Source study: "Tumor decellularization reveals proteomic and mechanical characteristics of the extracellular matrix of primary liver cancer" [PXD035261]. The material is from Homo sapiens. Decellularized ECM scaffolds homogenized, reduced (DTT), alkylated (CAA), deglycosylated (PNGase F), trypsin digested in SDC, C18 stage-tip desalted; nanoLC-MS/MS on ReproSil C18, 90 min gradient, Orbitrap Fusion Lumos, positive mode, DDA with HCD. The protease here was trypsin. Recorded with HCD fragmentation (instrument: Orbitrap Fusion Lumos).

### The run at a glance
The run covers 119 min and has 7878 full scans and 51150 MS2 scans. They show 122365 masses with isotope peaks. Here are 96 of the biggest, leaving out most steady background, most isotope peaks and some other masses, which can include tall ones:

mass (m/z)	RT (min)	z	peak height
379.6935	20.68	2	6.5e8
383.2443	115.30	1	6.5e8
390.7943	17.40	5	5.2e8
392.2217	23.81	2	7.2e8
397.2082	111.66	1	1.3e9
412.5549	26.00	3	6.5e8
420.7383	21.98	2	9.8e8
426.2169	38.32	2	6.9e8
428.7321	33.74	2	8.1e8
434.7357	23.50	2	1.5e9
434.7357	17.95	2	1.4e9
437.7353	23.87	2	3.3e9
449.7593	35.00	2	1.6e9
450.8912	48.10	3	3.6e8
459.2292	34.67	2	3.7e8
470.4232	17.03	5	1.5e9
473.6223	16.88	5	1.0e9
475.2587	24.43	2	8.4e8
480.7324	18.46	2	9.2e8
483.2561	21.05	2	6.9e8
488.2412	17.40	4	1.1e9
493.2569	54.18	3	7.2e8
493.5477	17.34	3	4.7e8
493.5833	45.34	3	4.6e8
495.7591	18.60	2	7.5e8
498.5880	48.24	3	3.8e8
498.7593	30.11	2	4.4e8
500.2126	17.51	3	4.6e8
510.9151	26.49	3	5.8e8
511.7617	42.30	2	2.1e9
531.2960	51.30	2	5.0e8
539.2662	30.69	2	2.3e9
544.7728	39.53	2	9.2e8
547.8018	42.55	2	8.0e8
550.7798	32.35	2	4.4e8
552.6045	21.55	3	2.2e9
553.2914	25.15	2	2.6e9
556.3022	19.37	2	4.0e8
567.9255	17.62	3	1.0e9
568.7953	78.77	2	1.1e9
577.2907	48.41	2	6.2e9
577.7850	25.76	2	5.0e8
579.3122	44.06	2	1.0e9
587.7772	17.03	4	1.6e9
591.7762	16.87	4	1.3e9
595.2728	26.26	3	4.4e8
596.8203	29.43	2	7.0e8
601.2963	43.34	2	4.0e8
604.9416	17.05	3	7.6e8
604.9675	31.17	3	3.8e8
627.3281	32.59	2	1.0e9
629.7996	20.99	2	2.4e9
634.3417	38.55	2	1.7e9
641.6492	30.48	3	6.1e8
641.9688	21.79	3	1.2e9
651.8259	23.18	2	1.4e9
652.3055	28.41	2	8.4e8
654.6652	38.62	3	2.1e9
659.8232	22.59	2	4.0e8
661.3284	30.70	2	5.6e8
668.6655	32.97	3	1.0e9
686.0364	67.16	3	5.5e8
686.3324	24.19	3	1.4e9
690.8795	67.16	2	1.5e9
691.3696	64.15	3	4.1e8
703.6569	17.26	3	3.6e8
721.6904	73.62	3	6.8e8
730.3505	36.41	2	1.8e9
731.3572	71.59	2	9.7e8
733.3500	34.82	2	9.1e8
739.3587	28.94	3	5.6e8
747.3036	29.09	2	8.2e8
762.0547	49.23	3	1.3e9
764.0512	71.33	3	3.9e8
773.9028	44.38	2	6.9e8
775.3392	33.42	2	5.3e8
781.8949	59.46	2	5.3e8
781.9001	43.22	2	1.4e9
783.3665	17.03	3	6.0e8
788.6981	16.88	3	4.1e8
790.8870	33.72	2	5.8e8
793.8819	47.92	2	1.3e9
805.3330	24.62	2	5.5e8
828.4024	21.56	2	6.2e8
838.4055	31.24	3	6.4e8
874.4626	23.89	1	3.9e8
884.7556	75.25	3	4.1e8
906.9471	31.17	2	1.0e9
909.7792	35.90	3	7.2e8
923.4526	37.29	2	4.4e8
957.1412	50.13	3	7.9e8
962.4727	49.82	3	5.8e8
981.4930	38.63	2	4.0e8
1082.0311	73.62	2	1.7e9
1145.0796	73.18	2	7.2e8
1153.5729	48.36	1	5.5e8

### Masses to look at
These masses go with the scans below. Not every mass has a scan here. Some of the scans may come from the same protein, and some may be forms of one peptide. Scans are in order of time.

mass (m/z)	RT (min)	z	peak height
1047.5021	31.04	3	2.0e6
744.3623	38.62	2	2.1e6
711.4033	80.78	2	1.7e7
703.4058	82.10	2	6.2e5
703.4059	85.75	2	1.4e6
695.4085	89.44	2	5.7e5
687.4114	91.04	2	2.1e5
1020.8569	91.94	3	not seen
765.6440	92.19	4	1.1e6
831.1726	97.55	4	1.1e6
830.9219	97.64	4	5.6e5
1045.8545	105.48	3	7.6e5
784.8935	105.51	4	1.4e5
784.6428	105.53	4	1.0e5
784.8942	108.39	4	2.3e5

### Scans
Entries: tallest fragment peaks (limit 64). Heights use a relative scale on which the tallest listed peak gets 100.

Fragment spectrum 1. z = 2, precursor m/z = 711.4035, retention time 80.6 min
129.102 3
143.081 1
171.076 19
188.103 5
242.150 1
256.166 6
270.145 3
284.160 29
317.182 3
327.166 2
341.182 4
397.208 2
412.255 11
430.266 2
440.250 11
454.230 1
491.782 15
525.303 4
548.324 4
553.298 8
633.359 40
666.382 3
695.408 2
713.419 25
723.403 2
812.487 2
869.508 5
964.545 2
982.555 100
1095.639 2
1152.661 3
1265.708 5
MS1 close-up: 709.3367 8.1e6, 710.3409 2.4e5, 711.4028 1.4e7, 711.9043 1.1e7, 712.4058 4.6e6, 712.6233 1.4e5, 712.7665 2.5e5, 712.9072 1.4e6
Candidate: GVP[Oxidation]GLP[Oxidation]GVP[Oxidation]GLLGP[Oxidation]K (75%); anything else (25%)
Protein: Collagen alpha-1(VIII) chain (COL8A1, P27658), if the peptide is right
Ion assignments: 317.182: y3; 430.266: y4; 713.419: y7; 812.487: y8; 869.508: y9; 982.555: y10; 491.782: y10(2+); 1095.639: y11; 548.324: y11(2+); 1152.661: y12; 1265.708: y13; 633.359: y13(2+); 270.145: b3; 327.166: b4; 440.250: b5; 553.298: b6; 412.255: y4-H2O; 129.102: a2; 242.150: a3; 525.303: a6; 143.081: internal P[Oxidation]G-CO; 171.076: internal P[Oxidation]G; 284.160: internal P[Oxidation]GL; 341.182: internal GLP[Oxidation]G; 397.208: internal P[Oxidation]GLP[Oxidation]; 454.230: internal P[Oxidation]GLP[Oxidation]G

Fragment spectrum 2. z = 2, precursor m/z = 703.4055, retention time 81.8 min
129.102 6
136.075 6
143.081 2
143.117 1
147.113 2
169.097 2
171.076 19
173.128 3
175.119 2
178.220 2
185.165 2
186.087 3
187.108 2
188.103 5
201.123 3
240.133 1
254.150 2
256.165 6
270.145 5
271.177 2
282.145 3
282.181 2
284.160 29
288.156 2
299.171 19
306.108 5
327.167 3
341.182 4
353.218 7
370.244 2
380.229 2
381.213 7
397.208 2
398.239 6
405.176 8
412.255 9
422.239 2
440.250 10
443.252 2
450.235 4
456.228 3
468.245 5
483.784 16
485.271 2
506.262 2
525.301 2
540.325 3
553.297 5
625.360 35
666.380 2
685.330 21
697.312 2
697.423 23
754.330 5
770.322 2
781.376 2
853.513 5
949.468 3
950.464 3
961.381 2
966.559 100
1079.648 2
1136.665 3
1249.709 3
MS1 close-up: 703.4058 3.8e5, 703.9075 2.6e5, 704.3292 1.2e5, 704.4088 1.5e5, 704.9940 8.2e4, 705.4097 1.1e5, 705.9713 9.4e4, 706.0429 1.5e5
Candidate: GVP[Oxidation]GLP[Oxidation]GVP[Oxidation]GLLGPK (60%); GVP[Oxidation]GLP[Oxidation]GVPGLLGP[Oxidation]K (15%); anything else (25%)
The peaks do not settle the modification site.
Protein: Collagen alpha-1(VIII) chain (COL8A1, P27658), if the peptide is right
Ion assignments under the best match: 147.113: y1; 697.423: y7; 853.513: y9; 966.559: y10; 483.784: y10(2+); 1079.648: y11; 540.325: y11(2+); 1136.665: y12; 1249.709: y13; 625.360: y13(2+); 270.145: b3; 327.167: b4; 440.250: b5; 553.297: b6; 284.160: y3-NH3; 666.380: y14-NH3(2+); 422.239: b5-H2O; 129.102: a2; 299.171: a4; 412.255: a5; 525.301: a6; 143.081: internal P[Oxidation]G-CO; 171.076: internal P[Oxidation]G; 341.182: internal GLP[Oxidation]G; 397.208: internal P[Oxidation]GLP[Oxidation]

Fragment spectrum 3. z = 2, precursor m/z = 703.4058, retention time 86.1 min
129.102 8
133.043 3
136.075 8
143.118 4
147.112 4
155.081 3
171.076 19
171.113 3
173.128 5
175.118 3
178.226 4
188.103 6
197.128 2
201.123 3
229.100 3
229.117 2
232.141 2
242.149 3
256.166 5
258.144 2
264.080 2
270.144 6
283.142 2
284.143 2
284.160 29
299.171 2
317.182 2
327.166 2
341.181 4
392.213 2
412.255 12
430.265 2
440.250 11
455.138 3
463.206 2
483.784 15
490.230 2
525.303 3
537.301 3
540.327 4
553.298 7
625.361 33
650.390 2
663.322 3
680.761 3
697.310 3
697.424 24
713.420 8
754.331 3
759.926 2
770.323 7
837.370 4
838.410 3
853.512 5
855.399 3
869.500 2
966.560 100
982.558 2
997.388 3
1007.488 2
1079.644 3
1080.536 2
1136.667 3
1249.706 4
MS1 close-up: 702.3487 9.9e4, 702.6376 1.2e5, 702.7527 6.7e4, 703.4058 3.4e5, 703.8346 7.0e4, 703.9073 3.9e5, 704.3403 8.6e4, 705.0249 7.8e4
Candidate: GVP[Oxidation]GLP[Oxidation]GVPGLLGP[Oxidation]K (70%); anything else (30%)
Protein: Collagen alpha-1(VIII) chain (COL8A1, P27658), if the peptide is right
Ion assignments: 147.112: y1; 317.182: y3; 430.265: y4; 697.424: y7; 853.512: y9; 966.560: y10; 483.784: y10(2+); 1079.644: y11; 540.327: y11(2+); 1136.667: y12; 1249.706: y13; 625.361: y13(2+); 270.144: b3; 327.166: b4; 440.250: b5; 553.298: b6; 299.171: y3-H2O; 412.255: y4-H2O; 129.102: a2; 242.149: a3; 525.303: a6; 143.118: internal GL-CO; 155.081: internal PG; 171.076: internal P[Oxidation]G; 171.113: internal GL; 197.128: internal VP; 284.160: internal P[Oxidation]GL; 341.181: internal GLP[Oxidation]G; 537.301: internal P[Oxidation]GVPGL

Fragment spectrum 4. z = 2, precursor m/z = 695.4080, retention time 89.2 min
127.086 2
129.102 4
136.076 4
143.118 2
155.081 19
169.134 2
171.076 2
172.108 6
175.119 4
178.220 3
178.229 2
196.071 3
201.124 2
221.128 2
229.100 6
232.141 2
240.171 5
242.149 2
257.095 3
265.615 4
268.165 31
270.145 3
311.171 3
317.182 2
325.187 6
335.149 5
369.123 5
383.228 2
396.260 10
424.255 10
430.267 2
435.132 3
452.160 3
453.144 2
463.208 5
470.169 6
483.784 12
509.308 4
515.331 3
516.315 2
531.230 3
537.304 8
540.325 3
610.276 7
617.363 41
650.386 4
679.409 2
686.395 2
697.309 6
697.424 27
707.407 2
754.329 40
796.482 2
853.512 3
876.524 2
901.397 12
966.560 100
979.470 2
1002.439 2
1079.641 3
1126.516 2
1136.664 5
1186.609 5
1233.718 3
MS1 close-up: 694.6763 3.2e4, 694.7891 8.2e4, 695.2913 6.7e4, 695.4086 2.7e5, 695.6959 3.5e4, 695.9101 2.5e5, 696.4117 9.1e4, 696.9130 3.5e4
Candidate: GVPGLP[Oxidation]GVPGLLGP[Oxidation]K (75%); anything else (25%)
Protein: Collagen alpha-1(VIII) chain (COL8A1, P27658), if the peptide is right
Ion assignments: 317.182: y3; 430.267: y4; 697.424: y7; 853.512: y9; 966.560: y10; 483.784: y10(2+); 1079.641: y11; 540.325: y11(2+); 1136.664: y12; 1233.718: y13; 617.363: y13(2+); 311.171: b4; 424.255: b5; 537.304: b6; 242.149: y2-H2O; 129.102: a2; 396.260: a5; 509.308: a6; 127.086: internal PG-CO; 155.081: internal PG; 171.076: internal P[Oxidation]G; 268.165: internal PGL; 270.145: internal P[Oxidation]GV; 383.228: internal LP[Oxidation]GV

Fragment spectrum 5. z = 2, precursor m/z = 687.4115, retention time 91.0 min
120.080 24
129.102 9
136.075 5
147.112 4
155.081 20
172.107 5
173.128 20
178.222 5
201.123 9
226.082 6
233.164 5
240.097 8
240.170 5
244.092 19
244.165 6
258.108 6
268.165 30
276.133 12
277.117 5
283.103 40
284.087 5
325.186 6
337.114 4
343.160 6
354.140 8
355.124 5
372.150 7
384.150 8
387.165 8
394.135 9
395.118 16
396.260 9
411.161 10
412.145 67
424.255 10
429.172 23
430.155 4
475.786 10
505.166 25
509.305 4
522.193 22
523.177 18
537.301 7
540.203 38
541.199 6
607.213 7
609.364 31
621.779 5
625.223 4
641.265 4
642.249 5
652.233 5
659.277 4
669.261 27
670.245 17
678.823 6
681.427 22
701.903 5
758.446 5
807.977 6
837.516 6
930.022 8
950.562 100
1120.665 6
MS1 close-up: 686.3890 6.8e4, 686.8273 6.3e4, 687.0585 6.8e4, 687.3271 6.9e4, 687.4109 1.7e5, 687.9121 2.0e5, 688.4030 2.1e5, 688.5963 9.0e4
Candidate: GVPGLP[Oxidation]GVPGLLGPK (90%)
Protein: Collagen alpha-1(VIII) chain (COL8A1, P27658)
Ion assignments: 147.112: y1; 244.165: y2; 681.427: y7; 837.516: y9; 950.562: y10; 475.786: y10(2+); 1120.665: y12; 609.364: y13(2+); 424.255: b5; 537.301: b6; 396.260: y4-H2O; 129.102: a2; 509.305: a6; 268.165: internal PGL

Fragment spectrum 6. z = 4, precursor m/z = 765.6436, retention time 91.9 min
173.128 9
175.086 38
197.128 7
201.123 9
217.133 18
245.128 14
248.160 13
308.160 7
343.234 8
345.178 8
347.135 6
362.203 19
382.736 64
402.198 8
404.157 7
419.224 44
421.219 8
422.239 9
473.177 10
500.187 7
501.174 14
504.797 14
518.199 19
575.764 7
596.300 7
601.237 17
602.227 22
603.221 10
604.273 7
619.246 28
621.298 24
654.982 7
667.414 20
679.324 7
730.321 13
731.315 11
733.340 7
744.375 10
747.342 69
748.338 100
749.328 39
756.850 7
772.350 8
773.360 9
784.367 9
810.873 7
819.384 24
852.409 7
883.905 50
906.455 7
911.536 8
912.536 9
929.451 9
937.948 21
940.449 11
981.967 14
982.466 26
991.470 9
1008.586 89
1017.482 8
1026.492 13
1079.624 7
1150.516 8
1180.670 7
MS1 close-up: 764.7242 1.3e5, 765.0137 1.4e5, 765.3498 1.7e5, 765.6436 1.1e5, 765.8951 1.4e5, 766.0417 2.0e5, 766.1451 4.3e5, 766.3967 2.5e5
Candidate: KGKN[Deamidated]GGPAYEM[Oxidation]PAFTAELTAPFPPVGAPVK (55%); KGKN[Deamidated]GGP[Oxidation]AYEMPAFTAELTAPFPPVGAPVK (25%); anything else (20%)
The peaks do not settle the modification site.
Protein: Collagen alpha-1(VIII) chain (COL8A1, P27658), if the peptide is right
Ion assignments under the best match: 343.234: y3; 667.414: y7; 382.736: y8(2+); 911.536: y9; 1008.586: y10; 504.797: y10(2+); 1079.624: y11; 1180.670: y12; 1150.516: b11; 575.764: b11(2+); 733.340: b14(2+); 819.384: b16(2+); 883.905: b17(2+); 940.449: b18(2+); 1026.492: b20(2+); 810.873: b16-NH3(2+); 981.967: b19-H2O(2+); 982.466: b19-NH3(2+); 1017.482: b20-H2O(2+); 422.239: internal PPVGA; 912.536: y9 isotope

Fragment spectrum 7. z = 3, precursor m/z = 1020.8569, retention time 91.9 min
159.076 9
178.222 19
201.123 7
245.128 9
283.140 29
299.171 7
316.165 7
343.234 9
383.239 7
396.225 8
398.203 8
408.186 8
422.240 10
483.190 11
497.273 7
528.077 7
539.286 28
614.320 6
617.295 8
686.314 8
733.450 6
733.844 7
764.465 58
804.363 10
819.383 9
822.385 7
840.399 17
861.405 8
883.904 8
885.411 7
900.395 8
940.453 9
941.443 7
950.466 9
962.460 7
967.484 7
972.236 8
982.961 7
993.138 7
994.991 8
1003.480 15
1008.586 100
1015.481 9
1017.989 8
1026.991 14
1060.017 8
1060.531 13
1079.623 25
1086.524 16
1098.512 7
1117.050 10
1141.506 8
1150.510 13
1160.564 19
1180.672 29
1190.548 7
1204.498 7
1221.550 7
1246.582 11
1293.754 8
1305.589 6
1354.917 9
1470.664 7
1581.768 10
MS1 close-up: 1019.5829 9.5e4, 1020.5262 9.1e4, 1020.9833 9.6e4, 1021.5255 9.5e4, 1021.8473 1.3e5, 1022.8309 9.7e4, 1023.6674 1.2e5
Candidate: KGKN[Deamidated]GGPAYEM[Oxidation]PAFTAELTAPFPPVGAPVK at M+1 (90%)
Protein: Collagen alpha-1(VIII) chain (COL8A1, P27658)
Ion assignments: 343.234: y3; 764.465: y8; 1008.586: y10; 1079.623: y11; 1180.672: y12; 1293.754: y13; 1003.480: b10; 1150.510: b11; 819.383: b16(2+); 883.904: b17(2+); 940.453: b18(2+); 1086.524: b11-CH4SO; 283.140: internal GGPA; 316.165: internal PAF; 422.240: internal PPVGA; 617.295: internal PAFTAE

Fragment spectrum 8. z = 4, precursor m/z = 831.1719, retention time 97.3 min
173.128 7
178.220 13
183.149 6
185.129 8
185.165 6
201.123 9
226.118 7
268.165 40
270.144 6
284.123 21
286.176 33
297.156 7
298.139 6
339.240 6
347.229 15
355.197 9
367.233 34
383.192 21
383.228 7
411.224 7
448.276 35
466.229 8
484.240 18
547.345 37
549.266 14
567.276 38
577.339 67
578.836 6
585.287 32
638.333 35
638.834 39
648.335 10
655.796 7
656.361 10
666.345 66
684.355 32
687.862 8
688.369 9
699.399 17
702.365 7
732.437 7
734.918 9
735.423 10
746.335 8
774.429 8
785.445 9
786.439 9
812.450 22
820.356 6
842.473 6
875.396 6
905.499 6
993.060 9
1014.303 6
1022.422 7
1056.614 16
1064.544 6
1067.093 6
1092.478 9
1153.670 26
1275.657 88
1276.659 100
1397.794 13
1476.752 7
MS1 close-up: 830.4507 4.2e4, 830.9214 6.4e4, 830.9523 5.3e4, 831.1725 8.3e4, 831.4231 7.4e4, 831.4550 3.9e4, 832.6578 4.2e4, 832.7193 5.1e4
Candidate: GKN[Deamidated]GGPAYEM[Oxidation]PAFTAELTAPFPPVGAPVKFNK at M+1 (90%)
Protein: Collagen alpha-1(VIII) chain (COL8A1, P27658)
Ion assignments: 732.437: y6; 1056.614: y10; 1153.670: y11; 577.339: y11(2+); 1397.794: y13; 699.399: y13(2+); 734.918: y14(2+); 785.445: y15(2+); 875.396: b9; 1022.422: b10; 284.123: b3-NH3; 735.423: y14(2+) isotope

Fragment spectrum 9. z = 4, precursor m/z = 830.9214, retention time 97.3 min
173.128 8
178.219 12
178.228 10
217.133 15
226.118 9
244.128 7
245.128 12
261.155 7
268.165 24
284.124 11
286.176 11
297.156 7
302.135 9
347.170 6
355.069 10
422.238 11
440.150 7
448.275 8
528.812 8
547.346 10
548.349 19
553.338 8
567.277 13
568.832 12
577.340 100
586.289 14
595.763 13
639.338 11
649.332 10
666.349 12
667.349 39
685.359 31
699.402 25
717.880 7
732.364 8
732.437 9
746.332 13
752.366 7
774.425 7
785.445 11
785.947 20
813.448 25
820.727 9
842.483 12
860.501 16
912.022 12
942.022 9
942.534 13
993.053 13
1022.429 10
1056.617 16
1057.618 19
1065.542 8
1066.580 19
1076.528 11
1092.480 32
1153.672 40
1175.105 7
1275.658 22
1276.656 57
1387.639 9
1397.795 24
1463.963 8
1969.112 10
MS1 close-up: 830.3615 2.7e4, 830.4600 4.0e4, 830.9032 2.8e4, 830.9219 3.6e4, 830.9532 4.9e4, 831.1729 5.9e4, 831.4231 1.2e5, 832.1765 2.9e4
Candidate: GKN[Deamidated]GGPAYEM[Oxidation]PAFTAELTAPFPPVGAPVKFNK (55%); GKN[Deamidated]GGP[Oxidation]AYEMPAFTAELTAPFPPVGAPVKFNK (20%); anything else (25%)
The peaks do not settle the modification site.
Protein: Collagen alpha-1(VIII) chain (COL8A1, P27658), if the peptide is right
Ion assignments under the best match: 261.155: y2; 732.437: y6; 860.501: y8; 1056.617: y10; 528.812: y10(2+); 1153.672: y11; 577.340: y11(2+); 1397.795: y13; 699.402: y13(2+); 785.445: y15(2+); 942.022: y18(2+); 1022.429: b10; 595.763: b12(2+); 244.128: y2-NH3; 422.238: y8-NH3(2+); 942.534: y9-NH3; 568.832: y11-NH3(2+); 284.124: b3-NH3; 226.118: internal GPA; 268.165: internal APV; 286.176: internal LTA; 302.135: internal TAE; 440.150: internal YEM[Oxidation]; 785.947: y15(2+) isotope; 1057.618: y10 isotope

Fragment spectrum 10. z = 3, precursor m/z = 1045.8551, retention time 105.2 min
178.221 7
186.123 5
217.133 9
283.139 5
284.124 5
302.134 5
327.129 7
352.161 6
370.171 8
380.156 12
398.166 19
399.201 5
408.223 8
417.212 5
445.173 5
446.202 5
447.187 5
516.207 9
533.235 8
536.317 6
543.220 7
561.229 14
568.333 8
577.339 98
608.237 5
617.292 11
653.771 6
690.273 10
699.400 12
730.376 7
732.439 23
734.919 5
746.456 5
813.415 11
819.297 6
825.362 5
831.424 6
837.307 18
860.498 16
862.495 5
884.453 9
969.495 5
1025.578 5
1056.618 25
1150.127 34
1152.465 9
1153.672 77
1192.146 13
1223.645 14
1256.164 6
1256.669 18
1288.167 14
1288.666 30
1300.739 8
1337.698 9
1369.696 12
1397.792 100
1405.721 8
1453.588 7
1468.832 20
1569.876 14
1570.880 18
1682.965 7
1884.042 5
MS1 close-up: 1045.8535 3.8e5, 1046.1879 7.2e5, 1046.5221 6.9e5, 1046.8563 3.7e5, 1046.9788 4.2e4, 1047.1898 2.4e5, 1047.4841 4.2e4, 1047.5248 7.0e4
Candidate: N[Deamidated]GGPAYEM[Oxidation]PAFTAELTAPFPPVGAPVKFNK (98%)
Protein: Collagen alpha-1(VIII) chain (COL8A1, P27658)
Ion assignments: 408.223: y3; 536.317: y4; 732.439: y6; 860.498: y8; 1056.618: y10; 1153.672: y11; 577.339: y11(2+); 1300.739: y12; 1397.792: y13; 699.400: y13(2+); 1468.832: y14; 734.919: y14(2+); 1569.876: y15; 1682.965: y16; 1150.127: y22(2+); 1223.645: y23(2+); 1288.167: y24(2+); 1369.696: y25(2+); 969.495: y27(3+); 327.129: b4; 398.166: b5; 561.229: b6; 690.273: b7; 837.307: b8; 1152.465: b11; 1453.588: b14; 1256.164: y24-CH4SO(2+); 1337.698: y25-CH4SO(2+); 380.156: b5-H2O; 543.220: b6-H2O; 819.297: b8-H2O; 370.171: a5; 533.235: a6; 283.139: internal GGPA; 284.124: internal TAE-H2O; 302.134: internal TAE; 417.212: internal PAFT; 445.173: internal EM[Oxidation]PA; 608.237: internal PAYEM[Oxidation]; 617.292: internal PAFTAE; 1288.666: y24(2+) isotope; 1570.880: y15 isotope

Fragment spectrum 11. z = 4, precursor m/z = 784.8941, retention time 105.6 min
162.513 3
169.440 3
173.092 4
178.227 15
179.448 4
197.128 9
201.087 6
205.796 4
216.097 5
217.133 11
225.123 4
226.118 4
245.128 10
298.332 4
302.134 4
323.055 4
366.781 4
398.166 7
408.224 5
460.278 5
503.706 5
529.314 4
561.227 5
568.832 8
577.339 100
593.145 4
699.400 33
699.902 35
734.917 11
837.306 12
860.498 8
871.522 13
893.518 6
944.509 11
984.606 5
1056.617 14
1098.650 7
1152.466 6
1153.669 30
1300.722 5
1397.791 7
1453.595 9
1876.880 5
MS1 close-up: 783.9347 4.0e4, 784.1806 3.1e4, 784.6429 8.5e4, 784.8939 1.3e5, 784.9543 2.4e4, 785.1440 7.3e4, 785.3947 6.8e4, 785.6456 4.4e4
Candidate: N[Deamidated]GGPAYEM[Oxidation]PAFTAELTAPFPPVGAPVKFNK at M+1 (90%)
Protein: Collagen alpha-1(VIII) chain (COL8A1, P27658)
Ion assignments: 408.224: y3; 860.498: y8; 1056.617: y10; 1153.669: y11; 577.339: y11(2+); 1397.791: y13; 699.400: y13(2+); 734.917: y14(2+); 398.166: b5; 561.227: b6; 837.306: b8; 1152.466: b11; 1453.595: b14; 173.092: internal TA; 197.128: internal PV; 201.087: internal AE; 217.133: internal PF-CO; 226.118: internal GPA; 245.128: internal PF; 302.134: internal TAE; 699.902: y13(2+) isotope

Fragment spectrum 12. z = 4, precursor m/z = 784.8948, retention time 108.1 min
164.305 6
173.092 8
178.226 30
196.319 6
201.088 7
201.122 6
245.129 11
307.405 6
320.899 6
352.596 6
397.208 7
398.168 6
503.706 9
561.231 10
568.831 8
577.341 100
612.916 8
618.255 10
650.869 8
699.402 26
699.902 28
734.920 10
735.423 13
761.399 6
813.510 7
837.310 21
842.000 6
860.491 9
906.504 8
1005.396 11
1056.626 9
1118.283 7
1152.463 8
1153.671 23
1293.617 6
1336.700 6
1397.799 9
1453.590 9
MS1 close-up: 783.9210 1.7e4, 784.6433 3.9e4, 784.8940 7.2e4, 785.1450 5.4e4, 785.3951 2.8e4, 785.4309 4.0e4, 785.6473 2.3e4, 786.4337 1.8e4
Candidate: N[Deamidated]GGPAYEM[Oxidation]PAFTAELTAPFPPVGAPVKFNK at M+1 (90%)
Protein: Collagen alpha-1(VIII) chain (COL8A1, P27658)
Ion assignments: 860.491: y8; 1056.626: y10; 1153.671: y11; 577.341: y11(2+); 650.869: y12(2+); 1397.799: y13; 699.402: y13(2+); 734.920: y14(2+); 842.000: y16(2+); 906.504: y17(2+); 398.168: b5; 561.231: b6; 837.310: b8; 1005.396: b10; 1152.463: b11; 1453.590: b14; 568.831: y11-NH3(2+); 173.092: internal TA; 201.088: internal AE; 245.129: internal PF; 699.902: y13(2+) isotope; 735.423: y14(2+) isotope

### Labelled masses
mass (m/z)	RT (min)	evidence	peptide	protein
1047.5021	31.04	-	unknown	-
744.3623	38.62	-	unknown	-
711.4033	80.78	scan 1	GVP[Oxidation]GLP[Oxidation]GVP[Oxidation]GLLGP[Oxidation]K (uncertain)	COL8A1, if the peptide is right
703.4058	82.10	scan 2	GVP[Oxidation]GLP[Oxidation]GVP[Oxidation]GLLGPK (uncertain)	COL8A1, if the peptide is right
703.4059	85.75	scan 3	GVP[Oxidation]GLP[Oxidation]GVPGLLGP[Oxidation]K (uncertain)	COL8A1, if the peptide is right
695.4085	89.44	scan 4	GVPGLP[Oxidation]GVPGLLGP[Oxidation]K (uncertain)	COL8A1, if the peptide is right
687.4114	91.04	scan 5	GVPGLP[Oxidation]GVPGLLGPK	COL8A1
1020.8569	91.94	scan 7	KGKN[Deamidated]GGPAYEM[Oxidation]PAFTAELTAPFPPVGAPVK at M+1	COL8A1
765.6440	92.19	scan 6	KGKN[Deamidated]GGPAYEM[Oxidation]PAFTAELTAPFPPVGAPVK (uncertain)	COL8A1, if the peptide is right
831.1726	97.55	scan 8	GKN[Deamidated]GGPAYEM[Oxidation]PAFTAELTAPFPPVGAPVKFNK at M+1	COL8A1
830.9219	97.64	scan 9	GKN[Deamidated]GGPAYEM[Oxidation]PAFTAELTAPFPPVGAPVKFNK (uncertain)	COL8A1, if the peptide is right
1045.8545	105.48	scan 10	N[Deamidated]GGPAYEM[Oxidation]PAFTAELTAPFPPVGAPVKFNK	COL8A1
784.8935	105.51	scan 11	N[Deamidated]GGPAYEM[Oxidation]PAFTAELTAPFPPVGAPVKFNK at M+1	COL8A1
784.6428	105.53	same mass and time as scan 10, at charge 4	N[Deamidated]GGPAYEM[Oxidation]PAFTAELTAPFPPVGAPVKFNK	COL8A1
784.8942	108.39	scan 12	N[Deamidated]GGPAYEM[Oxidation]PAFTAELTAPFPPVGAPVKFNK at M+1	COL8A1

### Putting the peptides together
- Scans 5, 7, 8, 10, 11 and 12: 4 peptides of Collagen alpha-1(VIII) chain (COL8A1, P27658). These scans cover residues 468-482 and 605-637 of its 744 residues. Scans 1, 2, 3, 4, 6 and 9 may belong here too.